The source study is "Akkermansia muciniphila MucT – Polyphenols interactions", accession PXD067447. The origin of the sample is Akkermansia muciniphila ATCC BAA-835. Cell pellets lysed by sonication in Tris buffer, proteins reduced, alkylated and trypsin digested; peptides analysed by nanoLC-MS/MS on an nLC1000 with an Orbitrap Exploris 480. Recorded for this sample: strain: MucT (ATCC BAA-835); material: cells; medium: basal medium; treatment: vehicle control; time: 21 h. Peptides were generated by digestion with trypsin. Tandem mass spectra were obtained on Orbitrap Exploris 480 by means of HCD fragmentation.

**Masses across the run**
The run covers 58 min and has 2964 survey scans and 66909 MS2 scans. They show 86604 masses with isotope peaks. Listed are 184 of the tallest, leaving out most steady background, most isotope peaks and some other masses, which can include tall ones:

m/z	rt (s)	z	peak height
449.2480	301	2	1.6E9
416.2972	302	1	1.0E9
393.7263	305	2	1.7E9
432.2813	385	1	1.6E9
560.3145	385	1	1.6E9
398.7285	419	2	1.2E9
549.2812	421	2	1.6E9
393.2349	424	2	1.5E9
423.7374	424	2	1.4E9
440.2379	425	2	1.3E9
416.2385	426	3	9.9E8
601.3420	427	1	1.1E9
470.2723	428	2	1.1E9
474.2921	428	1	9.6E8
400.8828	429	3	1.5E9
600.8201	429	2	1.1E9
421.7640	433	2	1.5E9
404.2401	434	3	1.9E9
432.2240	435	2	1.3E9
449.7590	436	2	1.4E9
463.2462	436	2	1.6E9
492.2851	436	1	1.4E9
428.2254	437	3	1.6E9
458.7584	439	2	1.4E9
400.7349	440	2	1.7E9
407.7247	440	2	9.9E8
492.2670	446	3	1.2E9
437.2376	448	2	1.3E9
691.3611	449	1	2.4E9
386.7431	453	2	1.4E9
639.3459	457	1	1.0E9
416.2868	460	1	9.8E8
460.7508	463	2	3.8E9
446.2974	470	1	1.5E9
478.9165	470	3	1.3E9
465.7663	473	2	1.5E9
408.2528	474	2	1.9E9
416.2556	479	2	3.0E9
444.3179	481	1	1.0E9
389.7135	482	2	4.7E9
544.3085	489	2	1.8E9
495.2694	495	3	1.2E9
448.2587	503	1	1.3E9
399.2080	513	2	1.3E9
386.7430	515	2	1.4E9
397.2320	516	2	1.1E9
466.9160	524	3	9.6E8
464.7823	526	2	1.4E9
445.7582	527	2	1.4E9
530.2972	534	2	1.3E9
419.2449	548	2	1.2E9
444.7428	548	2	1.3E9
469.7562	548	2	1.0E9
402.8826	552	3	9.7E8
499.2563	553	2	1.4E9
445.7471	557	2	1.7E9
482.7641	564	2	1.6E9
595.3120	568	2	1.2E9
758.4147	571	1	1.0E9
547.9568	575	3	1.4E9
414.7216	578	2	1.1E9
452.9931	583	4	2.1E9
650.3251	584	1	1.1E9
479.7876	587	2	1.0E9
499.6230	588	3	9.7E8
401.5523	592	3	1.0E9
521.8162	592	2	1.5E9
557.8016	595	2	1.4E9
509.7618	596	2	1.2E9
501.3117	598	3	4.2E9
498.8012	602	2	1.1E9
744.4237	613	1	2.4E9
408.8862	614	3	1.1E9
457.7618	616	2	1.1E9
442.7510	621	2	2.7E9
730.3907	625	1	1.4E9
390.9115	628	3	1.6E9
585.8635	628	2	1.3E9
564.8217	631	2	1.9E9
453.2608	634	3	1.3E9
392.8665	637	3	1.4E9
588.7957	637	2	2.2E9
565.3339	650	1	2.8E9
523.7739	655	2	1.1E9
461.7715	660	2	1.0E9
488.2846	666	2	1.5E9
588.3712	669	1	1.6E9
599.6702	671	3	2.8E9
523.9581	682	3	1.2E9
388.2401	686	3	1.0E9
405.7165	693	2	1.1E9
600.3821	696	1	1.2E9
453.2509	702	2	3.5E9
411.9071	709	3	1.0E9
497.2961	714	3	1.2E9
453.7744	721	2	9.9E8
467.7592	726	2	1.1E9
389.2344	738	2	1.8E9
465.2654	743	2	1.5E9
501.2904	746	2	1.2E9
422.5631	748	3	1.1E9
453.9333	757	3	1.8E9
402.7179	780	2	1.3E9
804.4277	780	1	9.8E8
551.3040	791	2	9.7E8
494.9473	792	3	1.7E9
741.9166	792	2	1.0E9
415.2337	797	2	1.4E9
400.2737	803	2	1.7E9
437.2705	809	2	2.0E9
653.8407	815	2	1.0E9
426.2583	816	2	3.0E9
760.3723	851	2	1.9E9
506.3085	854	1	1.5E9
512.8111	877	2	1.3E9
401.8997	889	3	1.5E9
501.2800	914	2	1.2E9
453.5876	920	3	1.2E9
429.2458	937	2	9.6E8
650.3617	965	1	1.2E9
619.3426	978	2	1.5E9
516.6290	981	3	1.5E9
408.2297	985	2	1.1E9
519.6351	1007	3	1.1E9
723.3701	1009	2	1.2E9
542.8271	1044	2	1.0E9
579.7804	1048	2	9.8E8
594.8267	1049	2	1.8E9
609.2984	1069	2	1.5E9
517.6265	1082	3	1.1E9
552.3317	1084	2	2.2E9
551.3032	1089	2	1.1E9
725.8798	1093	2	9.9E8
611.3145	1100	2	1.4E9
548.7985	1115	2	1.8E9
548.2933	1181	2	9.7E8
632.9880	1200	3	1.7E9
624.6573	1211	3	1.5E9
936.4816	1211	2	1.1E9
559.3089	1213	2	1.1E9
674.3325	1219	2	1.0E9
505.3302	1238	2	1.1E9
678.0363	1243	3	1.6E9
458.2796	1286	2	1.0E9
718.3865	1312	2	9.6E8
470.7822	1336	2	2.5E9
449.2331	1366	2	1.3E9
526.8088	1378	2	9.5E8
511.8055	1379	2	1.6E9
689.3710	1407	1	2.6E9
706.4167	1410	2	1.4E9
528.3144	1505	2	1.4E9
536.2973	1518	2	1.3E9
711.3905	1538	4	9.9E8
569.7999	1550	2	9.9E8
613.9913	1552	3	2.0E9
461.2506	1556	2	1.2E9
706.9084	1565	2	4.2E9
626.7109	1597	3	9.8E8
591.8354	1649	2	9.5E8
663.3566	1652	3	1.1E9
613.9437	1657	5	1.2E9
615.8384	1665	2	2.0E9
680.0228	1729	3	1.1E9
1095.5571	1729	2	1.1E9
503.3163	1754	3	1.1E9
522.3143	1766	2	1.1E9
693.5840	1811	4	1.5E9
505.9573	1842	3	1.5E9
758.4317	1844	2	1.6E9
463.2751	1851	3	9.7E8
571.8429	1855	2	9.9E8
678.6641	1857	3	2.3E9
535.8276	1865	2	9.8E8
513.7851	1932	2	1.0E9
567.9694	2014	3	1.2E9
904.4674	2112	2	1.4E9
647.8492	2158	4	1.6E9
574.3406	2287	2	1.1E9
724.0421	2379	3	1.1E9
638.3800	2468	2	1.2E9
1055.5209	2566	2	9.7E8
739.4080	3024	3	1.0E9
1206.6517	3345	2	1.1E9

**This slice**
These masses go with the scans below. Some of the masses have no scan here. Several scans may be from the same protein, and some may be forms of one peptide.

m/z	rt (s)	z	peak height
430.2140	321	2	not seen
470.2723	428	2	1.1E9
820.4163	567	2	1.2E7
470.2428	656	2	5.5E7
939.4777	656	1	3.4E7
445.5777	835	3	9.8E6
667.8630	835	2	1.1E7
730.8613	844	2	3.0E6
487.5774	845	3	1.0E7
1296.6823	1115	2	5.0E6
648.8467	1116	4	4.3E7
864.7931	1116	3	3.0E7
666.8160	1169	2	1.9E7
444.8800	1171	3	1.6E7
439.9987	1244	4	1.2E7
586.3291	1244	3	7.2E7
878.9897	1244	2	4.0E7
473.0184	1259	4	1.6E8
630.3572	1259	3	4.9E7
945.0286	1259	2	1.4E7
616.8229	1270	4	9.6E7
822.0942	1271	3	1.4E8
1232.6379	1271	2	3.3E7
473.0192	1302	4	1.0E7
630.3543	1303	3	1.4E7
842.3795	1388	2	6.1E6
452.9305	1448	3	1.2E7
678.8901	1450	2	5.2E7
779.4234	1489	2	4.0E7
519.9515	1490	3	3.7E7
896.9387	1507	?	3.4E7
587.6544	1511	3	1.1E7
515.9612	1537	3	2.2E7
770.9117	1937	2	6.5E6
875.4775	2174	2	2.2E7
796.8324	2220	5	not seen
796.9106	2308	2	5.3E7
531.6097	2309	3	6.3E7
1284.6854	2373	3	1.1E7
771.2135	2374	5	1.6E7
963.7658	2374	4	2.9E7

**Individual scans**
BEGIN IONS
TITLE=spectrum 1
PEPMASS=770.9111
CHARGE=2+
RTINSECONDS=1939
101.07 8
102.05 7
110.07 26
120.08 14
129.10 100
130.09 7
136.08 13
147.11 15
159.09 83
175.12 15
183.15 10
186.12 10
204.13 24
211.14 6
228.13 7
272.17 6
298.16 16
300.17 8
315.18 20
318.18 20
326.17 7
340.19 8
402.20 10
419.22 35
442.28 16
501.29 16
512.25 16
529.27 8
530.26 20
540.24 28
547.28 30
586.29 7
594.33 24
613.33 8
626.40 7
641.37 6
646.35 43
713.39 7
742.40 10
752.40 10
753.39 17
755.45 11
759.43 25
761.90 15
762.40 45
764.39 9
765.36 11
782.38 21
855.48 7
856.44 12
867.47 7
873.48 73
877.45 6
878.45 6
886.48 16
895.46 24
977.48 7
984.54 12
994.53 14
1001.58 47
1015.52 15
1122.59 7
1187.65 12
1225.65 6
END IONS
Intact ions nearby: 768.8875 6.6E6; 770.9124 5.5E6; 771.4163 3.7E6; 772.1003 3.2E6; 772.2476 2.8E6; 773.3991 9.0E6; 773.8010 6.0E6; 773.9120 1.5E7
Possible sequences:
1. (pyro)-QEIWKNIVQTNGK (prob. 99%)
Source protein: Uncharacterized protein (Amuc_1099, B2UR40)
Ion assignments: 101.07 is immonium Q, 102.05 is immonium E, 129.10 is y1-H2O, 130.09 is y1-NH3, 147.11 is y1, 159.09 is immonium W, 186.12 is y2-H2O, 204.13 is y2, 228.13 is int. NI, 300.17 is int. IW, 315.18 is int. WK, 318.18 is y3, 326.17 is a3, 402.20 is y4-NH3, 419.22 is y4, 501.29 is y9²⁺, 512.25 is a4, 529.27 is y5-H2O, 530.26 is y5-NH3, 540.24 is b4, 547.28 is y5, 594.33 is y10²⁺, 646.35 is y6, 742.40 is y7-NH3, 759.43 is y7, 761.90 is prec-H2O²⁺, 762.40 is prec-NH3²⁺, 765.36 is b6-NH3, 782.38 is b6, 855.48 is y8-H2O, 856.44 is y8-NH3, 867.47 is a7, 873.48 is y8, 878.45 is b7-NH3, 895.46 is b7, 984.54 is y9-NH3, 994.53 is b8, 1001.58 is y9, 1122.59 is b9, 1187.65 is y10

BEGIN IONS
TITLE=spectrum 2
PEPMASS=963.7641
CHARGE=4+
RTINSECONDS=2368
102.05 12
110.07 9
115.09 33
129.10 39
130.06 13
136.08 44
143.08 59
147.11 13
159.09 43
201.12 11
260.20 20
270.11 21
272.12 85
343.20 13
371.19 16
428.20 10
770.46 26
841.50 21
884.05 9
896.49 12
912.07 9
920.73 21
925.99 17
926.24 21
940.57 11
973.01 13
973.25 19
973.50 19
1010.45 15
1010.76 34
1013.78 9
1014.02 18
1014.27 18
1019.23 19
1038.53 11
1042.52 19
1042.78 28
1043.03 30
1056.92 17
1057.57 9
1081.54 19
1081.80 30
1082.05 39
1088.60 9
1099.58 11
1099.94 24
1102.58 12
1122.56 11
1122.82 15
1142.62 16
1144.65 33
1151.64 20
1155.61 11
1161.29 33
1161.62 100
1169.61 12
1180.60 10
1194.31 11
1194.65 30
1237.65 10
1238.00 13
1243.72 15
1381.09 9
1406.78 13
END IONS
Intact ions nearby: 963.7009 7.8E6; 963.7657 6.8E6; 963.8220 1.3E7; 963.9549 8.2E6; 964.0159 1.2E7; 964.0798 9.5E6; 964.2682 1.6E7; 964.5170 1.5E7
Possible sequences:
1. AAEVGQELSASHELKPIAQETQKYVGFVAPNLWIK (prob. 90%)
Source protein: Uncharacterized protein (Amuc_1099, B2UR40)
Ion assignments: 102.05 is immonium E, 110.07 is immonium H, 115.09 is a2, 129.10 is y1-H2O, 136.08 is immonium Y, 143.08 is b2, 147.11 is y1, 159.09 is immonium W, 260.20 is y2, 272.12 is b3, 343.20 is a4, 371.19 is b4, 770.46 is y6, 841.50 is y7, 1144.65 is y10, 1151.64 is y20²⁺, 1161.29 is y31³⁺, 1161.62 is y31³⁺ iso1, 1194.31 is y32³⁺, 1194.65 is y32³⁺ iso1, 1243.72 is y11, 1406.78 is y12

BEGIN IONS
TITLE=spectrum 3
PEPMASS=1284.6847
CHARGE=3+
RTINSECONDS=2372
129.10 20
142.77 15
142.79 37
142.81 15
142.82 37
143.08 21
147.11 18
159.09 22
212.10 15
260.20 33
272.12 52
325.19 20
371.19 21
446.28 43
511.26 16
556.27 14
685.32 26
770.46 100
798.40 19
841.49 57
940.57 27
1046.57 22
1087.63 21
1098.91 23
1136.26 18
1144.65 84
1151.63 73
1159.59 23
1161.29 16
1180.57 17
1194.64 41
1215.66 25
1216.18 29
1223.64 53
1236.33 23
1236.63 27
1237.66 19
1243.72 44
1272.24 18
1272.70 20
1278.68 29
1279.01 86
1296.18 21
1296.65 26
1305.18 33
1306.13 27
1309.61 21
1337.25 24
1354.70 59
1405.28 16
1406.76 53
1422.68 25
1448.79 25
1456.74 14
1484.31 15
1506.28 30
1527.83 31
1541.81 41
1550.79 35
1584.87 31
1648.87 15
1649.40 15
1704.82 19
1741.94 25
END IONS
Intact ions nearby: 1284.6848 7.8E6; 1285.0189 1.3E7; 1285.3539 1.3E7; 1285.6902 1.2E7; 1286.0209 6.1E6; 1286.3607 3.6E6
The same neutral mass as scan 2, in a different charge state and at about the same time. The peaks in common include that scan's b4, y1, y2, y6, y7, y10, y11 and y20²⁺.
Possible sequences:
1. AAEVGQELSASHELKPIAQETQKYVGFVAPNLWIK (prob. 99%)
Source protein: Uncharacterized protein (Amuc_1099, B2UR40)
Ion assignments: 129.10 is y1-H2O, 143.08 is b2, 147.11 is y1, 159.09 is immonium W, 212.10 is int. PN, 260.20 is y2, 272.12 is b3, 325.19 is int. PNL, 371.19 is b4, 446.28 is y3, 556.27 is b6, 685.32 is b7, 770.46 is y6, 798.40 is b8, 841.49 is y7, 940.57 is y8, 1046.57 is y18²⁺, 1087.63 is y9, 1144.65 is y10, 1151.63 is y20²⁺, 1159.59 is b22²⁺, 1180.57 is b12, 1223.64 is b23²⁺, 1243.72 is y11, 1272.24 is y22²⁺, 1278.68 is prec-H2O³⁺, 1279.01 is prec-NH3³⁺, 1296.65 is b24-NH3²⁺, 1305.18 is b24²⁺, 1309.61 is b13, 1354.70 is b25²⁺, 1405.28 is y24²⁺, 1422.68 is b14, 1448.79 is y25²⁺, 1456.74 is b27²⁺, 1484.31 is y26²⁺, 1506.28 is b28²⁺, 1527.83 is y27²⁺, 1541.81 is b29²⁺, 1550.79 is b15, 1648.87 is y29²⁺

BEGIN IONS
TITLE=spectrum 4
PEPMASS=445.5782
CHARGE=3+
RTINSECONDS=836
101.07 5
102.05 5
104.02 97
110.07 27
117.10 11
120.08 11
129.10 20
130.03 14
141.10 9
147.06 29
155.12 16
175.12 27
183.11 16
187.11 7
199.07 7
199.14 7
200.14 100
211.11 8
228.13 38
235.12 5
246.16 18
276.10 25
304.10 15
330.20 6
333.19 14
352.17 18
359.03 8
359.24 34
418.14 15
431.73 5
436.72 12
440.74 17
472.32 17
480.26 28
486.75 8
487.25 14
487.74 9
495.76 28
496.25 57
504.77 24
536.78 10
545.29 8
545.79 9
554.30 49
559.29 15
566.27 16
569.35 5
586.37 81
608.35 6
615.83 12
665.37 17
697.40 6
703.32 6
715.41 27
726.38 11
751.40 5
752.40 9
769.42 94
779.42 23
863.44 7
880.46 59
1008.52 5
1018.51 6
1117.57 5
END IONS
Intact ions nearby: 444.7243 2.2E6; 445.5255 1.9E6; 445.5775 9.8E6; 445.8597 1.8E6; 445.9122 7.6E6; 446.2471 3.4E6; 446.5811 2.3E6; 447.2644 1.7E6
Possible sequences:
1. NIVQTNGKFGTR (prob. 99%)
Source protein: Uncharacterized protein (Amuc_1099, B2UR40)
Ion assignments: 101.07 is immonium Q, 120.08 is immonium F, 175.12 is y1, 200.14 is a2, 211.11 is b2-NH3, 228.13 is b2, 333.19 is y3, 431.73 is y8-H2O²⁺, 440.74 is y8²⁺, 480.26 is y4, 495.76 is y9-H2O²⁺, 496.25 is y9-NH3²⁺, 504.77 is y9²⁺, 545.29 is y10-H2O²⁺, 545.79 is y10-NH3²⁺, 554.30 is y10²⁺, 608.35 is y5, 665.37 is y6, 779.42 is y7, 863.44 is y8-NH3, 880.46 is y8, 1008.52 is y9

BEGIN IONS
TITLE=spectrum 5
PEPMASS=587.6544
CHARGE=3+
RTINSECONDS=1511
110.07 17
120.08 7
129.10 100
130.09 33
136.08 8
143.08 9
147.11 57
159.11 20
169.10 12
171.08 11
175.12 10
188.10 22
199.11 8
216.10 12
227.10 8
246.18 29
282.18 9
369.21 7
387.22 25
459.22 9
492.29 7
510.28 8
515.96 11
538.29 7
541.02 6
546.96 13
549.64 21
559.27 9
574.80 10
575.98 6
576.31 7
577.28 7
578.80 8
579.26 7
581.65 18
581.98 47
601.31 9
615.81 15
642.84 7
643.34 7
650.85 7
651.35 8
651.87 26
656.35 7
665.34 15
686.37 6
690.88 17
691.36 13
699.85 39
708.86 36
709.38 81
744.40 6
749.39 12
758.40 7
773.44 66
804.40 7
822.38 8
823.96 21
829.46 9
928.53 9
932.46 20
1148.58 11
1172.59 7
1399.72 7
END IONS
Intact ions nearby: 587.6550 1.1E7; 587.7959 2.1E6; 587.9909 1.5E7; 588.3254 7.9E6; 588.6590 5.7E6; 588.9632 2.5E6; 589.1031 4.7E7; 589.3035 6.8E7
Possible sequences:
1. NTKDEPRFELVSVVK (prob. 99%)
Source protein: Uncharacterized protein (Amuc_1099, B2UR40)
Ion assignments: 120.08 is immonium F, 129.10 is y1-H2O, 130.09 is y1-NH3, 147.11 is y1, 188.10 is a2, 199.11 is int. EP-CO, 216.10 is b2, 227.10 is int. EP, 246.18 is y2, 459.22 is b4, 515.96 is y13³⁺, 549.64 is y14³⁺, 559.27 is b9²⁺, 581.65 is prec-H2O³⁺, 581.98 is prec-NH3³⁺, 615.81 is b10²⁺, 651.87 is y11²⁺, 665.34 is b11²⁺, 699.85 is b12-H2O²⁺, 708.86 is b12²⁺, 709.38 is y12²⁺, 749.39 is b13-H2O²⁺, 758.40 is b13²⁺, 773.44 is y13²⁺, 823.96 is y14²⁺

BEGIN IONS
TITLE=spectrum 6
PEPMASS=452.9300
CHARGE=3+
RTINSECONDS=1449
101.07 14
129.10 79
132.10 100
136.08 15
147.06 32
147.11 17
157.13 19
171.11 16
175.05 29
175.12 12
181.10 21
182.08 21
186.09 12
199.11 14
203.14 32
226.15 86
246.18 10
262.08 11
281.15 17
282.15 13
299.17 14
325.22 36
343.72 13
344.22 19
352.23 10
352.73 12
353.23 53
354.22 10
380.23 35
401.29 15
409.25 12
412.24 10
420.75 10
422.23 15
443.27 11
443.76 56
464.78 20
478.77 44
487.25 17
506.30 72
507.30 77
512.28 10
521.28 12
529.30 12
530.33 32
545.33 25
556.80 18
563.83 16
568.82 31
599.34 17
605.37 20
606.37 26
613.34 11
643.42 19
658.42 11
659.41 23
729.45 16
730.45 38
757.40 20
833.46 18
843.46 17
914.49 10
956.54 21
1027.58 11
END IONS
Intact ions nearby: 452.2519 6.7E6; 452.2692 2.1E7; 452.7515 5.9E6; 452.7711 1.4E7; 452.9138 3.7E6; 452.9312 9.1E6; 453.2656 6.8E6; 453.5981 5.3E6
Possible sequences:
1. KASELGKEIPTAL (prob. 90%)
Source protein: Acetolactate synthase (Amuc_1650, B2UM25)
Ion assignments: 132.10 is y1, 203.14 is y2, 422.23 is b8²⁺, 478.77 is b9²⁺, 529.30 is b5, 568.82 is b11-H2O²⁺, 613.34 is b12²⁺, 843.46 is b8, 956.54 is b9

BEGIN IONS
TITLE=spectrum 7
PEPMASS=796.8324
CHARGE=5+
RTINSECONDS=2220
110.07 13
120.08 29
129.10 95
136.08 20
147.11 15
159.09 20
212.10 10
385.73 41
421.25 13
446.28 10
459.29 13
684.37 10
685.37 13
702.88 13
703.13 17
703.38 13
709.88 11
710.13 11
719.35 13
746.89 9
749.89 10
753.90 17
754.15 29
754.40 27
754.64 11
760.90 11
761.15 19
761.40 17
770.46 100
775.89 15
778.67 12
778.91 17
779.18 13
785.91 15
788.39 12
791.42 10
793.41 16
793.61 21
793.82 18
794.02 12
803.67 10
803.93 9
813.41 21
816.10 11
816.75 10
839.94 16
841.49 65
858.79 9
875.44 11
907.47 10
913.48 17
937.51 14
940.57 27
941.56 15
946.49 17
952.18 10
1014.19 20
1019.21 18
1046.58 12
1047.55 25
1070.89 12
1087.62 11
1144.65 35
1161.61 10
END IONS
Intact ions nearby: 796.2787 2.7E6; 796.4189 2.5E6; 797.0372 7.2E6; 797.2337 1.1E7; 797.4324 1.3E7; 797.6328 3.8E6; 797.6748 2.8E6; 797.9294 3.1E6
Compared with scan 3, the neutral mass is about 128.09 Da heavier. Recurring here: that scan's y1, y3, y6, y7, y8, y9, y10 and y18²⁺. Shifted by that mass: that scan's b6 to 684.37 (b7 here), b7 to 813.41 (b8 here).
Possible sequences:
1. KAAEVGQELSASHELKPIAQETQKYVGFVAPNLWIK (prob. 90%)
Source protein: Uncharacterized protein (Amuc_1099, B2UR40)
Ion assignments: 110.07 is immonium H, 120.08 is immonium F, 129.10 is y1-H2O, 136.08 is immonium Y, 147.11 is y1, 159.09 is immonium W, 212.10 is int. PN, 385.73 is y6²⁺, 421.25 is y7²⁺, 446.28 is y3, 684.37 is b7, 719.35 is b14²⁺, 770.46 is y6, 775.89 is b15²⁺, 793.41 is prec-NH3⁵⁺, 793.61 is prec-NH3⁵⁺ iso1, 793.82 is prec-NH3⁵⁺ iso2, 794.02 is prec-NH3⁵⁺ iso3, 813.41 is b8, 816.10 is b23³⁺, 839.94 is b16²⁺, 841.49 is y7, 858.79 is b24³⁺, 940.57 is y8, 1014.19 is b28³⁺, 1046.58 is y18²⁺, 1070.89 is b30³⁺, 1087.62 is y9, 1144.65 is y10

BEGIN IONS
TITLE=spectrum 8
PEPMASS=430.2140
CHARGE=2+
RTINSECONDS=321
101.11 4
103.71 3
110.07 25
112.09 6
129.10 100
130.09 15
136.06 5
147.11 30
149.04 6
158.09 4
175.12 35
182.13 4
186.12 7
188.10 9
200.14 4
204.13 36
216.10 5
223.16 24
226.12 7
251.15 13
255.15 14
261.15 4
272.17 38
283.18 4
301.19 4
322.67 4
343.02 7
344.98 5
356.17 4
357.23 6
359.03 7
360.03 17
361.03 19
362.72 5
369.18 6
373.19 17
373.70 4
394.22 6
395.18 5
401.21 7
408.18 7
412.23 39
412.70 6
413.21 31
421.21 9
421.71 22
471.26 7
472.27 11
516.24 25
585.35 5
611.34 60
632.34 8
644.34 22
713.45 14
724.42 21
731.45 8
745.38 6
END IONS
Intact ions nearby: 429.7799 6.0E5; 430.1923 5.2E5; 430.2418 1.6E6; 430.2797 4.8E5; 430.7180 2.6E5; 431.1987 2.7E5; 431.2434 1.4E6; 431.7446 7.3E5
Relative to scan 5, this peptide measures about 901.53 Da lighter. Shared peaks include that scan's b2. Moved by the same mass, divided by the ion's charge: scan 5's y13²⁺ to 322.67 (y5²⁺ here), y14²⁺ to 373.19 (y6²⁺ here).
Possible sequences:
1. NTKDEPR (prob. 90%)
Source protein: Uncharacterized protein (Amuc_1099, B2UR40)
Ion assignments: 101.11 is immonium K, 112.09 is immonium R-NH3, 158.09 is y1-NH3, 175.12 is y1, 188.10 is a2, 216.10 is b2, 255.15 is y2-NH3, 272.17 is y2, 322.67 is y5²⁺, 373.19 is y6²⁺, 401.21 is y3, 421.21 is prec-H2O²⁺, 421.71 is prec-NH3²⁺, 516.24 is y4, 644.34 is y5, 745.38 is y6

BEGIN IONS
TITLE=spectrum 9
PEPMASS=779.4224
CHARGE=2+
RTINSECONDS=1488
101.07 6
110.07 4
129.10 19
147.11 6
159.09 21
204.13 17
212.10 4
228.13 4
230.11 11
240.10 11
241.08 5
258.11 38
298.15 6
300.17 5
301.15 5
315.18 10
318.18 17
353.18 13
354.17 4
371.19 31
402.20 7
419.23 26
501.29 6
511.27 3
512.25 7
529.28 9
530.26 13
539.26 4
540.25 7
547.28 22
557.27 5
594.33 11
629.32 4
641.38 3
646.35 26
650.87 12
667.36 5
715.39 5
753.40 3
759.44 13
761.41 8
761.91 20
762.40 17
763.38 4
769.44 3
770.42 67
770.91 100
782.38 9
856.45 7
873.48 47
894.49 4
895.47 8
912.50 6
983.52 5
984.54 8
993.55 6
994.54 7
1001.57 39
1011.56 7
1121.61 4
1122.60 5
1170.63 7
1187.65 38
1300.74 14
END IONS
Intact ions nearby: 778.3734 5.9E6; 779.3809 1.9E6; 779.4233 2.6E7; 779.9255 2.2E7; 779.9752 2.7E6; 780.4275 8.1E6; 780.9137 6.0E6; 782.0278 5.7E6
Compared with scan 1, this peptide measures about 17.02 Da heavier. Recurring here: scan 1's y5, y6, y7, y8, y9, y9²⁺, y10 and y10²⁺. Moved by the same mass: scan 1's b4 to 557.27, b7 to 912.50, b8 to 1011.56.
Possible sequences:
1. QEIWKNIVQTNGK (prob. 99%)
Source protein: Uncharacterized protein (Amuc_1099, B2UR40)
Ion assignments: 101.07 is a1, 129.10 is y1-H2O, 147.11 is y1, 159.09 is immonium W, 204.13 is y2, 228.13 is int. NI, 230.11 is a2, 240.10 is b2-H2O, 241.08 is b2-NH3, 258.11 is b2, 300.17 is int. IW, 301.15 is y3-NH3, 315.18 is int. WK, 318.18 is y3, 353.18 is b3-H2O, 354.17 is b3-NH3, 371.19 is b3, 402.20 is y4-NH3, 419.23 is y4, 501.29 is y9²⁺, 529.28 is y5-H2O, 530.26 is y5-NH3, 539.26 is b4-H2O, 540.25 is b4-NH3, 547.28 is y5, 557.27 is b4, 594.33 is y10²⁺, 629.32 is y6-NH3, 646.35 is y6, 650.87 is y11²⁺, 667.36 is b5-H2O, 715.39 is y12²⁺, 759.44 is y7, 770.42 is prec-H2O²⁺, 770.91 is prec-NH3²⁺, 782.38 is b6-NH3, 856.45 is y8-NH3, 873.48 is y8, 894.49 is b7-H2O, 895.47 is b7-NH3, 912.50 is b7, 984.54 is y9-NH3, 993.55 is b8-H2O, 994.54 is b8-NH3, 1001.57 is y9, 1011.56 is b8, 1121.61 is b9-H2O, 1122.60 is b9-NH3, 1170.63 is y10-NH3, 1187.65 is y10, 1300.74 is y11

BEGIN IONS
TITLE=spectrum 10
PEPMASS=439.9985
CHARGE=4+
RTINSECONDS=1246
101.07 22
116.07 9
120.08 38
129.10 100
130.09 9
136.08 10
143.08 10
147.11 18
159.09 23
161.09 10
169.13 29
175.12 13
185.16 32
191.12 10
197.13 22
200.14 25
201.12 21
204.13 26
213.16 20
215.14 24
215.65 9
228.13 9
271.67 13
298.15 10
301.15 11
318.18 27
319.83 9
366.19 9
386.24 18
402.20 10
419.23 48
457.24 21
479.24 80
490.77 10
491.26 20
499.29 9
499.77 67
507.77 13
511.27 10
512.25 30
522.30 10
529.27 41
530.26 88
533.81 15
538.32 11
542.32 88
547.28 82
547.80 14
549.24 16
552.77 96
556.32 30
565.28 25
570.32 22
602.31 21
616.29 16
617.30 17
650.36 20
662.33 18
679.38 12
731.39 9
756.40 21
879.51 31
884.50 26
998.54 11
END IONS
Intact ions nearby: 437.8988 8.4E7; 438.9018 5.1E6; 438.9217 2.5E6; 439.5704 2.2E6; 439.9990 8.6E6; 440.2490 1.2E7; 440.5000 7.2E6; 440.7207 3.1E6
Against scan 9, the neutral mass is about 199.13 Da heavier. Recurring here: scan 9's y1, y2, y3, y4 and y5. Shifted by that mass: that scan's b2 to 457.24 (b4 here), b3 to 570.32 (b5 here), b4 to 756.40 (b6 here).
Possible sequences:
1. AKQEIWKNIVQTNGK (prob. 99%)
Source protein: Uncharacterized protein (Amuc_1099, B2UR40)
Ion assignments: 101.07 is immonium Q, 129.10 is y1-H2O, 130.09 is y1-NH3, 147.11 is y1, 159.09 is immonium W, 200.14 is b2, 204.13 is y2, 301.15 is y3-NH3, 318.18 is y3, 402.20 is y4-NH3, 419.23 is y4, 457.24 is b4, 490.77 is b8-H2O²⁺, 491.26 is b8-NH3²⁺, 499.29 is int. KQEI, 499.77 is b8²⁺, 529.27 is y5-H2O, 530.26 is y5-NH3, 547.28 is y5, 547.80 is b9-NH3²⁺, 556.32 is b9²⁺, 570.32 is b5, 756.40 is b6, 884.50 is b7, 998.54 is b8

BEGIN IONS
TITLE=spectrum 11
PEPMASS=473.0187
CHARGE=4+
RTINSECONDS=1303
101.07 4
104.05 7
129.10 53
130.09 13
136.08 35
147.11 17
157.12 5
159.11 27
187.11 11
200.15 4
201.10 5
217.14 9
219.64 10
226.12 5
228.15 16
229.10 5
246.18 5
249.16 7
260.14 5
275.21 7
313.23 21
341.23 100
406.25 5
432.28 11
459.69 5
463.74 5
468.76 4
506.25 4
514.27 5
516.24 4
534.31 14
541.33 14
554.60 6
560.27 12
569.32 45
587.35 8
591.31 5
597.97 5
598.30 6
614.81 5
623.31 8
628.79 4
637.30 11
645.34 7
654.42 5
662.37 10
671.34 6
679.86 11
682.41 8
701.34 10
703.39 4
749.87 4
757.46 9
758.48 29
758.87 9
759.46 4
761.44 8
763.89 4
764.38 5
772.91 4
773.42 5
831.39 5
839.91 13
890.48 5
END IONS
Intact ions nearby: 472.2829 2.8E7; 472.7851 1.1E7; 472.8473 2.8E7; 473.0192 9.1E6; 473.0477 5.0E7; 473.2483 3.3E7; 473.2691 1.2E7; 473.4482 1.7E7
Against scan 5, this peptide measures about 128.10 Da heavier. The peaks in common include scan 5's y1 and y2. Moved by the same mass, divided by the ion's charge: that scan's b9²⁺ to 623.31 (b10²⁺ here), b10²⁺ to 679.86 (b11²⁺ here), b12²⁺ to 772.91 (b13²⁺ here).
Possible sequences:
1. KNTKDEPRFELVSVVK (prob. 90%)
Source protein: Uncharacterized protein (Amuc_1099, B2UR40)
Ion assignments: 129.10 is y1-H2O, 130.09 is y1-NH3, 147.11 is y1, 226.12 is b2-NH3, 246.18 is y2, 432.28 is y4, 468.76 is prec-NH3⁴⁺, 587.35 is y10²⁺, 623.31 is b10²⁺, 671.34 is b11-NH3²⁺, 679.86 is b11²⁺, 772.91 is b13²⁺
Likely interfering peptide: RAIPMIYNKMDHEVQGAMKK/5 at m/z 472.85, with 228.15 is b2, 275.21 is y2, 341.23 is b3, 406.25 is y3, 569.32 is b5, 662.37 is y6, 682.41 is b6, 890.48 is y8

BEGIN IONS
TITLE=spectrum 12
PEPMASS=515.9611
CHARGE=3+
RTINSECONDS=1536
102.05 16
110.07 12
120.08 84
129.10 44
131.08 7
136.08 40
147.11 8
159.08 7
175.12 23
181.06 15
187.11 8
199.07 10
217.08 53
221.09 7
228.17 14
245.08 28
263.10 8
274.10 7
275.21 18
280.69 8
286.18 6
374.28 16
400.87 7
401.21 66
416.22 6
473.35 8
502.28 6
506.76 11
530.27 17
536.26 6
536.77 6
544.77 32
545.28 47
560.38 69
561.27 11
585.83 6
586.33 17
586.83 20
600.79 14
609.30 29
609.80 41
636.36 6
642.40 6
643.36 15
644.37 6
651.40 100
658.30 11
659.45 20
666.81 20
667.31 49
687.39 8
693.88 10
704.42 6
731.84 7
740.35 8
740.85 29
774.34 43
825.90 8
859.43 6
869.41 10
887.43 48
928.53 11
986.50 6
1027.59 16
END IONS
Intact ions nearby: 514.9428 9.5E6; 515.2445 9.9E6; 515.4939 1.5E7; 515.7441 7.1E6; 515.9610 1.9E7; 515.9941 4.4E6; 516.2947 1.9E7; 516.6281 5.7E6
Possible sequences:
1. DEPRFELVSVVKK (prob. 99%)
Source protein: Uncharacterized protein (Amuc_1099, B2UR40)
Ion assignments: 102.05 is immonium E, 120.08 is immonium F, 129.10 is y1-H2O, 147.11 is y1, 187.11 is int. VS, 217.08 is a2, 228.17 is int. VK, 245.08 is b2, 275.21 is y2, 280.69 is y5²⁺, 286.18 is int. VSV, 374.28 is y3, 473.35 is y4, 530.27 is int. EPRF, 560.38 is y5, 642.40 is y11-H2O²⁺, 643.36 is int. PRFEL, 651.40 is y11²⁺, 659.45 is y6, 774.34 is b6, 859.43 is a7, 869.41 is b7-H2O, 887.43 is b7

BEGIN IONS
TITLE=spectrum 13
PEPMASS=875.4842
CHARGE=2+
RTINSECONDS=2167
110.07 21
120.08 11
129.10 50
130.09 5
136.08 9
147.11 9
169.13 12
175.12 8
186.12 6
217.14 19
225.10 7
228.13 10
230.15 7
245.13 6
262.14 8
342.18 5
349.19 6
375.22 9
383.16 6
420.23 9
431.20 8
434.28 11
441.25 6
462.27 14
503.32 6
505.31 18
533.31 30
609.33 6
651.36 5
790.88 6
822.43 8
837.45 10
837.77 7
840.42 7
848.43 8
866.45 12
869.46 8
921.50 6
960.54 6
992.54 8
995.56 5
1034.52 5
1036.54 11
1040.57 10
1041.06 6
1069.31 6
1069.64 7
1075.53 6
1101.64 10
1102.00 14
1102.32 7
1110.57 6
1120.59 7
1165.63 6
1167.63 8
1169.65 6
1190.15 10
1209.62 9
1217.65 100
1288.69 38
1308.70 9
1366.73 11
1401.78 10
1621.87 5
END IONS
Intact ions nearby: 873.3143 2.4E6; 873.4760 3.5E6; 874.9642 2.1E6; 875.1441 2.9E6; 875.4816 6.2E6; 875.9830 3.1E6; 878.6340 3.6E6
Possible sequences:
1. KGYIAPQAVIEELYR (prob. 99%)
Source protein: Acetolactate synthase (Amuc_1650, B2UM25)
Ion assignments: 136.08 is immonium Y, 175.12 is y1, 186.12 is b2, 349.19 is b3, 434.28 is a4, 462.27 is b4, 505.31 is a5, 533.31 is b5, 609.33 is y10²⁺, 822.43 is y6, 921.50 is y7, 992.54 is y8, 1120.59 is y9, 1217.65 is y10, 1288.69 is y11, 1401.78 is y12, 1621.87 is y14

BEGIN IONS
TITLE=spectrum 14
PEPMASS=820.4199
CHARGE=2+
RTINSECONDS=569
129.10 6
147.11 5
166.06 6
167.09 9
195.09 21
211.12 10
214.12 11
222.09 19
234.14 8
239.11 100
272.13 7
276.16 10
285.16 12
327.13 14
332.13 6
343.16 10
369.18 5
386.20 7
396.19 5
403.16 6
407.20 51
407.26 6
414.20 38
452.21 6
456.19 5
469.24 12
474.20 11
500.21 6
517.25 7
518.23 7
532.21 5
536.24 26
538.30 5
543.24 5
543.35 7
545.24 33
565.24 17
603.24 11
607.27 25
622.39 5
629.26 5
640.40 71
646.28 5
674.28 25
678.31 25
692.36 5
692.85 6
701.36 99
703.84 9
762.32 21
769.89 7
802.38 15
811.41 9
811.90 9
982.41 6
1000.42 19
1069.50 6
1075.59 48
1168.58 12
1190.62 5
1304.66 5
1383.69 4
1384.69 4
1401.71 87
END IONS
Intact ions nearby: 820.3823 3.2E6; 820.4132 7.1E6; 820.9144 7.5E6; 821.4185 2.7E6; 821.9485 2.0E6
Possible sequences:
1. THPNDPNSHPPLVSK (prob. 90%)
Source protein: Uncharacterized protein (Amuc_1099, B2UR40)
Ion assignments: 129.10 is y1-H2O, 147.11 is y1, 211.12 is a2, 234.14 is y2, 239.11 is b2, 327.13 is int. PND, 407.26 is int. PPLV, 538.30 is y10²⁺, 543.35 is y5, 565.24 is b5, 622.39 is y6-H2O, 640.40 is y6, 692.36 is y13-H2O²⁺, 692.85 is y13-NH3²⁺, 701.36 is y13²⁺, 703.84 is b13²⁺, 769.89 is y14²⁺, 811.41 is prec-H2O²⁺, 811.90 is prec-NH3²⁺, 982.41 is b9-H2O, 1000.42 is b9, 1075.59 is y10, 1190.62 is y11, 1304.66 is y12, 1383.69 is y13-H2O, 1384.69 is y13-NH3, 1401.71 is y13

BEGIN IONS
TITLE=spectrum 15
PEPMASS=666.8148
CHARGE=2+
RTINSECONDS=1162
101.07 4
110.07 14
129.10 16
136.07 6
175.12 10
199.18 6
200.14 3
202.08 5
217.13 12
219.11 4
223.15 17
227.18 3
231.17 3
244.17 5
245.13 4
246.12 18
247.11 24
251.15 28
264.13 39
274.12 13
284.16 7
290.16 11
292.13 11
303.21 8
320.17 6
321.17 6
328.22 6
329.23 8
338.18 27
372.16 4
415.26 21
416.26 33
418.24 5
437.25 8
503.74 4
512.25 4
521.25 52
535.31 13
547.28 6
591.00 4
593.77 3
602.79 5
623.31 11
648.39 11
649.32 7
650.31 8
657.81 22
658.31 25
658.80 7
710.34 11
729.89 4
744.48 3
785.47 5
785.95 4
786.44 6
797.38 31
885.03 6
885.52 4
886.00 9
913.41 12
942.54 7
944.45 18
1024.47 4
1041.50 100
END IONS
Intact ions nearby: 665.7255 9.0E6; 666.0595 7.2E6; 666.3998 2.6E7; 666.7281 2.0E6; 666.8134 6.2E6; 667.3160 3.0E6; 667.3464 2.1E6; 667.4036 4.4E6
Possible sequences:
1. QYPFSYEDRK (prob. 99%)
Source protein: Acetolactate synthase (Amuc_1650, B2UM25)
Ion assignments: 101.07 is a1, 129.10 is y1-H2O, 136.07 is immonium Y, 217.13 is int. PF-CO, 245.13 is int. PF, 264.13 is a2, 274.12 is b2-H2O, 292.13 is b2, 303.21 is y2, 372.16 is b3-NH3, 418.24 is y3, 512.25 is y8-H2O²⁺, 521.25 is y8²⁺, 547.28 is y4, 593.77 is b9²⁺, 602.79 is y9²⁺, 657.81 is prec-H2O²⁺, 658.31 is prec-NH3²⁺, 710.34 is y5, 797.38 is y6, 944.45 is y7, 1024.47 is y8-NH3, 1041.50 is y8

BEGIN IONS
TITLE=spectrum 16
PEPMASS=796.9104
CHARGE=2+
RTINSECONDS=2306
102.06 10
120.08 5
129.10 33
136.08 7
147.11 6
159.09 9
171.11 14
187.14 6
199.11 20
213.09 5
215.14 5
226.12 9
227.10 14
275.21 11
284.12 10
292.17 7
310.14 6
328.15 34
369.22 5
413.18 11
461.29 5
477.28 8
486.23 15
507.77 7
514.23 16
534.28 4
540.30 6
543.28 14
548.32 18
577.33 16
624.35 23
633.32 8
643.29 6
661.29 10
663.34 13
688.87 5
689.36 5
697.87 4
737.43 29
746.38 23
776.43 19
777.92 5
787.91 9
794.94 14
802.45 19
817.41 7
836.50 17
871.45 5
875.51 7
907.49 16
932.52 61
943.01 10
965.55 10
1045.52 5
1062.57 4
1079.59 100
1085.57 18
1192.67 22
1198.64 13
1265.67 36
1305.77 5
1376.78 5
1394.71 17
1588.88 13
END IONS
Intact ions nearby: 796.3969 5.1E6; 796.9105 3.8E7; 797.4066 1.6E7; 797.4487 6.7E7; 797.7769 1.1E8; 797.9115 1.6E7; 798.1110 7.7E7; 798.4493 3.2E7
Possible sequences:
1. TPEWFGVIDSWKK (prob. 99%)
Source protein: Acetolactate synthase (Amuc_1650, B2UM25)
Ion assignments: 102.06 is immonium E, 120.08 is immonium F, 129.10 is y1-H2O, 147.11 is y1, 159.09 is immonium W, 171.11 is a2, 199.11 is b2, 227.10 is int. PE, 275.21 is y2, 310.14 is b3-H2O, 328.15 is b3, 413.18 is int. PEW, 461.29 is y3, 486.23 is a4, 514.23 is b4, 540.30 is y9²⁺, 548.32 is y4, 643.29 is b5-H2O, 661.29 is b5, 663.34 is y5, 697.87 is y11²⁺, 746.38 is y12²⁺, 776.43 is y6, 787.91 is prec-H2O²⁺, 875.51 is y7, 932.52 is y8, 1062.57 is y9-NH3, 1079.59 is y9, 1265.67 is y10, 1394.71 is y11
Likely interfering peptide: LTYKAPQPDAIINEVIFSSRK/3 at m/z 797.44, with 215.14 is b2, 477.28 is y4, 577.33 is b5, 624.35 is y5, 737.43 is y6, 802.45 is b7, 836.50 is y7, 965.55 is y8, 1085.57 is b10, 1192.67 is y10, 1198.64 is b11, 1376.78 is y12, 1588.88 is y14

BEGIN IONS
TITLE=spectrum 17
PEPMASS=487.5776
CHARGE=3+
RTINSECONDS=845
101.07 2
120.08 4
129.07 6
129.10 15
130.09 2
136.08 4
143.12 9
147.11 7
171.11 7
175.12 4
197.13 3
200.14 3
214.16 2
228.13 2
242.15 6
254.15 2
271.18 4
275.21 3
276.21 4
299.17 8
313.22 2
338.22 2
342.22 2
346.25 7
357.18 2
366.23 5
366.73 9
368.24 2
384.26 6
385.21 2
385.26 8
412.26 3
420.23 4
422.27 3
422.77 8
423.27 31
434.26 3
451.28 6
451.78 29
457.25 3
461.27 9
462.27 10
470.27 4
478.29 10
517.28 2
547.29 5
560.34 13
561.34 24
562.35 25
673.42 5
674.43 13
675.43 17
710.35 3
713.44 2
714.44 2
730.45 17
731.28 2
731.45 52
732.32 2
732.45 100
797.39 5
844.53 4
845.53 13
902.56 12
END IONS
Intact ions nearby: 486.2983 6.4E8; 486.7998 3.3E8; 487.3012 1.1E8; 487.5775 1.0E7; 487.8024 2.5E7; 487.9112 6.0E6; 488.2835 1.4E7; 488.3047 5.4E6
Relative to scan 15, the neutral mass is about 128.10 Da heavier. Recurring here: scan 15's y4, y5 and y6. Moved by the same mass: scan 15's b2 to 420.23 (b3 here).
Possible sequences:
1. KQYPFSYEDRK (prob. 90%)
Source protein: Acetolactate synthase (Amuc_1650, B2UM25)
Ion assignments: 101.07 is immonium Q, 120.08 is b2-H2O²⁺, 129.10 is y1-H2O, 130.09 is y1-NH3, 136.08 is immonium Y, 147.11 is y1, 420.23 is b3, 517.28 is b4, 547.29 is y4, 710.35 is y5, 797.39 is y6
Likely interfering peptide: AGLGLVDAKK/2 at m/z 486.30, with 129.07 is b2, 242.15 is b3, 275.21 is y2, 299.17 is b4, 346.25 is y3, 412.26 is b5, 461.27 is y4, 560.34 is y5, 730.45 is y7

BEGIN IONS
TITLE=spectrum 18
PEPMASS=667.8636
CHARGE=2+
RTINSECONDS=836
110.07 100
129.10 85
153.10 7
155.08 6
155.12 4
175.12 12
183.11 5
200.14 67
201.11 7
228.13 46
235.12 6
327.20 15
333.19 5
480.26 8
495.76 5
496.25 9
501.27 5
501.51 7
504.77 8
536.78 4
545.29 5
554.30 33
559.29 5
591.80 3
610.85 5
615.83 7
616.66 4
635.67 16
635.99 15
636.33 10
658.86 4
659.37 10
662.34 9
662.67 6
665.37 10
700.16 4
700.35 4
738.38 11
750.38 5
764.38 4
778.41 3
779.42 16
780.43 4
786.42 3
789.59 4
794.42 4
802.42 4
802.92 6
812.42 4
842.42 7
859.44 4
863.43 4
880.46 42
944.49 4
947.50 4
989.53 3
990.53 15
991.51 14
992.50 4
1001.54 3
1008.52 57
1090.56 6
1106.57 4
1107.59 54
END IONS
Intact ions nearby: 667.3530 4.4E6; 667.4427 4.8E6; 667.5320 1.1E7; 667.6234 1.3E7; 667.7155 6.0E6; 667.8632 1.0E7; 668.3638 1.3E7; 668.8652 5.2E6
The same neutral mass as scan 4, in a different charge state and at about the same time. Shared peaks include scan 4's y3, y4, y6, y7, y8, y9, y9²⁺ and y10²⁺.
Possible sequences:
1. NIVQTNGKFGTR (prob. 99%)
Source protein: Uncharacterized protein (Amuc_1099, B2UR40)
Ion assignments: 175.12 is y1, 200.14 is a2, 228.13 is b2, 327.20 is b3, 333.19 is y3, 480.26 is y4, 495.76 is y9-H2O²⁺, 496.25 is y9-NH3²⁺, 504.77 is y9²⁺, 545.29 is y10-H2O²⁺, 554.30 is y10²⁺, 610.85 is y11²⁺, 658.86 is prec-H2O²⁺, 665.37 is y6, 779.42 is y7, 863.43 is y8-NH3, 880.46 is y8, 1008.52 is y9, 1090.56 is y10-NH3, 1107.59 is y10

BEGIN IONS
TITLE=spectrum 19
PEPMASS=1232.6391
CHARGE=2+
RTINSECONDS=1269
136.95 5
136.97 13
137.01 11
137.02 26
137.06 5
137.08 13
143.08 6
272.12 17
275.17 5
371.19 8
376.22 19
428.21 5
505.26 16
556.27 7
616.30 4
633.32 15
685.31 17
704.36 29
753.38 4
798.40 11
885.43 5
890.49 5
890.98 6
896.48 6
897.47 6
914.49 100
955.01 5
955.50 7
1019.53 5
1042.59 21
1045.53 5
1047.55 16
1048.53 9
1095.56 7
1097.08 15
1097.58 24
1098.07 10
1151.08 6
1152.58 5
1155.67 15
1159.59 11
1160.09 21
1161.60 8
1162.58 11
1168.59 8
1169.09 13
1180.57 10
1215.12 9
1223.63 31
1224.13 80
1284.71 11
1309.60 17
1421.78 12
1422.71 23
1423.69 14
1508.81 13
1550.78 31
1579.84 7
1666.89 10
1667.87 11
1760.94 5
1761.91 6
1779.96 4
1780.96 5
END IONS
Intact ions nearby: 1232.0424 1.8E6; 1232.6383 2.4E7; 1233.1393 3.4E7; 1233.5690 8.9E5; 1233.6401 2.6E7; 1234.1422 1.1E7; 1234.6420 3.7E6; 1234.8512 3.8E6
Compared with scan 2, the neutral mass is about 1387.76 Da lighter. Shared peaks include scan 2's b2, b3 and b4.
Possible sequences:
1. AAEVGQELSASHELKPIAQETQK (prob. 99%)
Source protein: Uncharacterized protein (Amuc_1099, B2UR40)
Ion assignments: 143.08 is b2, 272.12 is b3, 275.17 is y2, 371.19 is b4, 376.22 is y3, 428.21 is b5, 505.26 is y4, 556.27 is b6, 616.30 is y5-NH3, 633.32 is y5, 685.31 is b7, 704.36 is y6, 798.40 is b8, 885.43 is b9, 890.49 is y16²⁺, 896.48 is y8-H2O, 897.47 is y8-NH3, 914.49 is y8, 955.01 is y17²⁺, 955.50 is y17²⁺ iso1, 1042.59 is y9, 1047.55 is y19²⁺, 1095.56 is b21²⁺, 1097.08 is y20²⁺, 1097.58 is y20²⁺ iso1, 1151.08 is b22-NH3²⁺, 1155.67 is y10, 1159.59 is b22²⁺, 1160.09 is b22²⁺ iso1, 1161.60 is y21²⁺, 1180.57 is b12, 1223.63 is prec-H2O²⁺, 1224.13 is prec-NH3²⁺, 1284.71 is y11, 1309.60 is b13, 1421.78 is y12, 1508.81 is y13, 1550.78 is b15, 1579.84 is y14, 1666.89 is y15, 1779.96 is y16, 1780.96 is y16 iso1

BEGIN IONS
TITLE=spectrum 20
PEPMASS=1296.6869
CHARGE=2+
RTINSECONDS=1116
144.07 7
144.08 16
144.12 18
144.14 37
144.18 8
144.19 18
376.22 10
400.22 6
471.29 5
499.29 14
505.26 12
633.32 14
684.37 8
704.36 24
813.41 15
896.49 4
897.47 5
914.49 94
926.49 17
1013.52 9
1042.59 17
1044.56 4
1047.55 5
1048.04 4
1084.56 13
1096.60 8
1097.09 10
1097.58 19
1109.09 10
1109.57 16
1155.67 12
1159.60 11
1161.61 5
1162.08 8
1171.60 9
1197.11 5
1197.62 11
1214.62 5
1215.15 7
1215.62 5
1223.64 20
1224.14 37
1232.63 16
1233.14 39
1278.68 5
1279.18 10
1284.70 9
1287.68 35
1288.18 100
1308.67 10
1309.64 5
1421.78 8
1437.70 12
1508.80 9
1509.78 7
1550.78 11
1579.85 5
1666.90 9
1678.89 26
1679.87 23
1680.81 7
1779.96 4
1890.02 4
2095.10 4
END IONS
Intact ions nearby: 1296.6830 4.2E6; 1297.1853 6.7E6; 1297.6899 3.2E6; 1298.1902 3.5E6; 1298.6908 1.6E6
Relative to scan 19, this peptide measures about 128.10 Da heavier. Shared peaks include that scan's y12, y13, y14, y15, y16, y19²⁺, y20²⁺ and y21²⁺. Shifted by that mass: scan 19's b3 to 400.22 (b4 here), b4 to 499.29 (b5 here), b6 to 684.37 (b7 here), b7 to 813.41 (b8 here), b8 to 926.49 (b9 here).
Possible sequences:
1. KAAEVGQELSASHELKPIAQETQK (prob. 99%)
Source protein: Uncharacterized protein (Amuc_1099, B2UR40)
Ion assignments: 376.22 is y3, 400.22 is b4, 471.29 is a5, 499.29 is b5, 505.26 is y4, 633.32 is y5, 684.37 is b7, 704.36 is y6, 813.41 is b8, 896.49 is y8-H2O, 897.47 is y8-NH3, 914.49 is y8, 926.49 is b9, 1013.52 is b10, 1042.59 is y9, 1044.56 is b20²⁺, 1047.55 is y19²⁺, 1084.56 is b11, 1097.09 is y20²⁺, 1097.58 is y20²⁺ iso1, 1109.09 is b21²⁺, 1155.67 is y10, 1159.60 is b22²⁺, 1161.61 is y21²⁺, 1171.60 is b12, 1197.11 is y22²⁺, 1197.62 is y22²⁺ iso1, 1214.62 is b23-H2O²⁺, 1223.64 is b23²⁺, 1224.14 is y23-NH3²⁺, 1232.63 is y23²⁺, 1233.14 is y23²⁺ iso1, 1284.70 is y11, 1287.68 is prec-H2O²⁺, 1288.18 is prec-NH3²⁺, 1308.67 is b13, 1421.78 is y12, 1437.70 is b14, 1508.80 is y13, 1550.78 is b15, 1579.85 is y14, 1666.90 is y15, 1678.89 is b16, 1779.96 is y16

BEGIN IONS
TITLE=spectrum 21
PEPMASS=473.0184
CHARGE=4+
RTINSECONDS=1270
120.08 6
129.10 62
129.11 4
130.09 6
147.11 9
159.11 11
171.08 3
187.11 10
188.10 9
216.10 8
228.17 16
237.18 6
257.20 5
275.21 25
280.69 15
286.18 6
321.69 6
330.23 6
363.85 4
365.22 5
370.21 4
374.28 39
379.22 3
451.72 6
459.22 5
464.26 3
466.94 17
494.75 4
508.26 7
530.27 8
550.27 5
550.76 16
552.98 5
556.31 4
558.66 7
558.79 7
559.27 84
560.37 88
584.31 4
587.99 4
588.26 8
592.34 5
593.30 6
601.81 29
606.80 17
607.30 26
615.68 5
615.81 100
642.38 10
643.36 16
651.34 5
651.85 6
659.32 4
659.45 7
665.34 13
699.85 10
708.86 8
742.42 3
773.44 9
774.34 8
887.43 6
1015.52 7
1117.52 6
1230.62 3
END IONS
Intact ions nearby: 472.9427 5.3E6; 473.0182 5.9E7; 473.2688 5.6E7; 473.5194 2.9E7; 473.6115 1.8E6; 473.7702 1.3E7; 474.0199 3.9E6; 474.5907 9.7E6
Relative to scan 5, the neutral mass is about 128.10 Da heavier. Recurring here: scan 5's b2, b4, b9²⁺, b10²⁺, b11²⁺, b12²⁺ and y1. Moved by the same mass, divided by the ion's charge: scan 5's y2 to 374.28 (y3 here), y12²⁺ to 773.44 (y13²⁺ here), y13³⁺ to 558.66 (y14³⁺ here), y14³⁺ to 592.34 (y15³⁺ here).
Possible sequences:
1. NTKDEPRFELVSVVKK (prob. 99%)
Source protein: Uncharacterized protein (Amuc_1099, B2UR40)
Ion assignments: 120.08 is immonium F, 129.10 is y1-H2O, 129.11 is immonium R, 130.09 is y1-NH3, 147.11 is y1, 159.11 is int. VS-CO, 187.11 is int. VS, 188.10 is a2, 216.10 is b2, 228.17 is int. VK, 237.18 is y4²⁺, 257.20 is y2-H2O, 275.21 is y2, 280.69 is y5²⁺, 286.18 is int. VSV, 330.23 is y6²⁺, 374.28 is y3, 459.22 is b4, 494.75 is b8²⁺, 530.27 is int. EPRF, 550.27 is b9-H2O²⁺, 550.76 is b9-NH3²⁺, 558.66 is y14³⁺, 559.27 is b9²⁺, 560.37 is y5, 588.26 is b5, 592.34 is y15³⁺, 606.80 is b10-H2O²⁺, 607.30 is b10-NH3²⁺, 615.81 is b10²⁺, 643.36 is int. PRFEL, 659.45 is y6, 665.34 is b11²⁺, 699.85 is b12-H2O²⁺, 708.86 is b12²⁺, 742.42 is int. PRFELV, 773.44 is y13²⁺, 1117.52 is b9, 1230.62 is b10

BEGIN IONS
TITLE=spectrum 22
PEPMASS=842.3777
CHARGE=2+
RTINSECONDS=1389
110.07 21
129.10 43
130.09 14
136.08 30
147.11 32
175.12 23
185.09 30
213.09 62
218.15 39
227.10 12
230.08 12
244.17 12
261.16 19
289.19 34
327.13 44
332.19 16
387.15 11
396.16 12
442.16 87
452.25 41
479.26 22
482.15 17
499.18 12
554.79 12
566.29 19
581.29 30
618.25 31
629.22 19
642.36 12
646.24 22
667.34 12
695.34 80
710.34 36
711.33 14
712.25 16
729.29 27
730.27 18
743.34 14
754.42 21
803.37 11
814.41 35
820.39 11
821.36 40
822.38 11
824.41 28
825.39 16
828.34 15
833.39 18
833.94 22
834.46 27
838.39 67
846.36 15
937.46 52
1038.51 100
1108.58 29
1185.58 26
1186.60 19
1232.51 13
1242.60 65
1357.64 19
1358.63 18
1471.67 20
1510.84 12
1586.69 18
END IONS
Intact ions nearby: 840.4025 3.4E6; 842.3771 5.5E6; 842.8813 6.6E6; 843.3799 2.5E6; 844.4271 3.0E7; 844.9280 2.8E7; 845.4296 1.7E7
Possible sequences:
1. PDNDGFTVQEEYAAK (prob. 99%)
Source protein: Uncharacterized protein (Amuc_1099, B2UR40)
Ion assignments: 129.10 is y1-H2O, 130.09 is y1-NH3, 136.08 is immonium Y, 147.11 is y1, 185.09 is a2, 213.09 is b2, 218.15 is y2, 230.08 is int. DN, 289.19 is y3, 327.13 is b3, 387.15 is int. QEE, 442.16 is b4, 452.25 is y4, 482.15 is b5-NH3, 499.18 is b5, 581.29 is y5, 618.25 is a6, 629.22 is b6-NH3, 646.24 is b6, 710.34 is y6, 730.27 is b7-NH3, 820.39 is y7-H2O, 821.36 is y7-NH3, 838.39 is y7, 846.36 is b8, 937.46 is y8, 1038.51 is y9, 1185.58 is y10, 1232.51 is b11, 1242.60 is y11, 1471.67 is y13, 1586.69 is y14

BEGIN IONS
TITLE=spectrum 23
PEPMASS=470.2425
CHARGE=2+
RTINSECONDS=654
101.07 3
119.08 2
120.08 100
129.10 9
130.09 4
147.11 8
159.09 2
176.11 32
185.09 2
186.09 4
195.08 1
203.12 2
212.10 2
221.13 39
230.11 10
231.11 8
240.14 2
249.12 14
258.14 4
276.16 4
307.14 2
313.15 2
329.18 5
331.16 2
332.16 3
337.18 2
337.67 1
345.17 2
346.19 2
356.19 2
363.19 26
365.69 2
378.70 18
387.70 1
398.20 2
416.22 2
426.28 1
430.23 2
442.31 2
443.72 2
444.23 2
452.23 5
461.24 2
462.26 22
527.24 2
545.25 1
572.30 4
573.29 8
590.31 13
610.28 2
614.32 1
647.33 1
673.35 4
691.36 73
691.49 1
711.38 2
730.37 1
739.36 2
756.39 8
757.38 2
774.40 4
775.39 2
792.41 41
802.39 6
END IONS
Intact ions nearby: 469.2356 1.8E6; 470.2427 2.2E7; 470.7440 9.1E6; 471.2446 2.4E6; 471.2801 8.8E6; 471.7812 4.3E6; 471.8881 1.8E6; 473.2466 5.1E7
Possible sequences:
1. FTTQVSEK (prob. 99%)
Source protein: Uncharacterized protein (Amuc_1099, B2UR40)
Ion assignments: 101.07 is immonium Q, 120.08 is immonium F, 129.10 is y1-H2O, 130.09 is y1-NH3, 147.11 is y1, 212.10 is int. TQ-H2O, 221.13 is a2, 230.11 is int. TQ, 231.11 is b2-H2O, 249.12 is b2, 258.14 is y2-H2O, 276.16 is y2, 329.18 is int. TQV, 331.16 is int. TTQ, 332.16 is b3-H2O, 337.18 is y6-H2O²⁺, 337.67 is y6-NH3²⁺, 345.17 is y3-H2O, 346.19 is y6²⁺, 363.19 is y3, 387.70 is y7-H2O²⁺, 416.22 is int. TQVS, 430.23 is int. TTQV, 461.24 is prec-H2O²⁺, 462.26 is y4, 572.30 is y5-H2O, 573.29 is y5-NH3, 590.31 is y5, 673.35 is y6-H2O, 691.36 is y6, 774.40 is y7-H2O, 792.41 is y7

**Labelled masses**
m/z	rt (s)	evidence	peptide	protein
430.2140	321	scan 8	NTKDEPR	Uncharacterized protein (B2UR40)
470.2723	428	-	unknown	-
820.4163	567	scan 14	THPNDPNSHPPLVSK	Uncharacterized protein (B2UR40)
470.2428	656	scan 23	FTTQVSEK	Uncharacterized protein (B2UR40)
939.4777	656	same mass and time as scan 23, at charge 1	FTTQVSEK	Uncharacterized protein (B2UR40)
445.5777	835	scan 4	NIVQTNGKFGTR	Uncharacterized protein (B2UR40)
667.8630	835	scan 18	NIVQTNGKFGTR	Uncharacterized protein (B2UR40)
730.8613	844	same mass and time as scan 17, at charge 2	KQYPFSYEDRK	Acetolactate synthase (B2UM25)
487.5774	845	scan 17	KQYPFSYEDRK	Acetolactate synthase (B2UM25)
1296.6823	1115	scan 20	KAAEVGQELSASHELKPIAQETQK	Uncharacterized protein (B2UR40)
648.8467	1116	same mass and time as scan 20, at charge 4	KAAEVGQELSASHELKPIAQETQK	Uncharacterized protein (B2UR40)
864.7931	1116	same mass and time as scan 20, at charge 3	KAAEVGQELSASHELKPIAQETQK	Uncharacterized protein (B2UR40)
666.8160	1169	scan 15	QYPFSYEDRK	Acetolactate synthase (B2UM25)
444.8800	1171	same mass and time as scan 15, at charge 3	QYPFSYEDRK	Acetolactate synthase (B2UM25)
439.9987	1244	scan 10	AKQEIWKNIVQTNGK	Uncharacterized protein (B2UR40)
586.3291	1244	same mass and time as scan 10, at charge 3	AKQEIWKNIVQTNGK	Uncharacterized protein (B2UR40)
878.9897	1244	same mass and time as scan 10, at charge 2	AKQEIWKNIVQTNGK	Uncharacterized protein (B2UR40)
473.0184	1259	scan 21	NTKDEPRFELVSVVKK	Uncharacterized protein (B2UR40)
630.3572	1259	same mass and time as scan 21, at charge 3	NTKDEPRFELVSVVKK	Uncharacterized protein (B2UR40)
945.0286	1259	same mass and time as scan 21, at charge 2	NTKDEPRFELVSVVKK	Uncharacterized protein (B2UR40)
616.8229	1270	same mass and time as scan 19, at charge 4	AAEVGQELSASHELKPIAQETQK	Uncharacterized protein (B2UR40)
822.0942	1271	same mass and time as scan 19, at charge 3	AAEVGQELSASHELKPIAQETQK	Uncharacterized protein (B2UR40)
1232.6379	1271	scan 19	AAEVGQELSASHELKPIAQETQK	Uncharacterized protein (B2UR40)
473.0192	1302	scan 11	KNTKDEPRFELVSVVK	Uncharacterized protein (B2UR40)
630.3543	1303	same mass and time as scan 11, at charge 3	KNTKDEPRFELVSVVK	Uncharacterized protein (B2UR40)
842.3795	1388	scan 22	PDNDGFTVQEEYAAK	Uncharacterized protein (B2UR40)
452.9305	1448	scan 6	KASELGKEIPTAL	Acetolactate synthase (B2UM25)
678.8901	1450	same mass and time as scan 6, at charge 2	KASELGKEIPTAL	Acetolactate synthase (B2UM25)
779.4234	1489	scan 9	QEIWKNIVQTNGK	Uncharacterized protein (B2UR40)
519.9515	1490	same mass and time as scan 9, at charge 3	QEIWKNIVQTNGK	Uncharacterized protein (B2UR40)
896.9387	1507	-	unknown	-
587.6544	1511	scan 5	NTKDEPRFELVSVVK	Uncharacterized protein (B2UR40)
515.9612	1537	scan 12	DEPRFELVSVVKK	Uncharacterized protein (B2UR40)
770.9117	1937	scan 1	(pyro)-QEIWKNIVQTNGK	Uncharacterized protein (B2UR40)
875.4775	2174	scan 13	KGYIAPQAVIEELYR	Acetolactate synthase (B2UM25)
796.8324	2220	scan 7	KAAEVGQELSASHELKPIAQETQKYVGFVAPNLWIK	Uncharacterized protein (B2UR40)
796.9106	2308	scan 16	TPEWFGVIDSWKK	Acetolactate synthase (B2UM25)
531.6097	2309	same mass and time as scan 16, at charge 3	TPEWFGVIDSWKK	Acetolactate synthase (B2UM25)
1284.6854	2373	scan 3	AAEVGQELSASHELKPIAQETQKYVGFVAPNLWIK	Uncharacterized protein (B2UR40)
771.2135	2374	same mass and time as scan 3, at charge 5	AAEVGQELSASHELKPIAQETQKYVGFVAPNLWIK	Uncharacterized protein (B2UR40)
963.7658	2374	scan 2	AAEVGQELSASHELKPIAQETQKYVGFVAPNLWIK	Uncharacterized protein (B2UR40)

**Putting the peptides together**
- Scans 1, 2, 3, 4, 5, 7, 8, 9, 10, 11, 12, 14, 18, 19, 20, 21, 22 and 23: 15 peptides of Uncharacterized protein (Amuc_1099, B2UR40). These scans cover residues 39-46, 56-91, 134-163 and 194-229 of its 337 residues.
- Scans 6, 13, 15, 16 and 17: 5 peptides of Acetolactate synthase (Amuc_1650, B2UM25). These scans cover residues 360-396 and 605-617 of its 617 residues.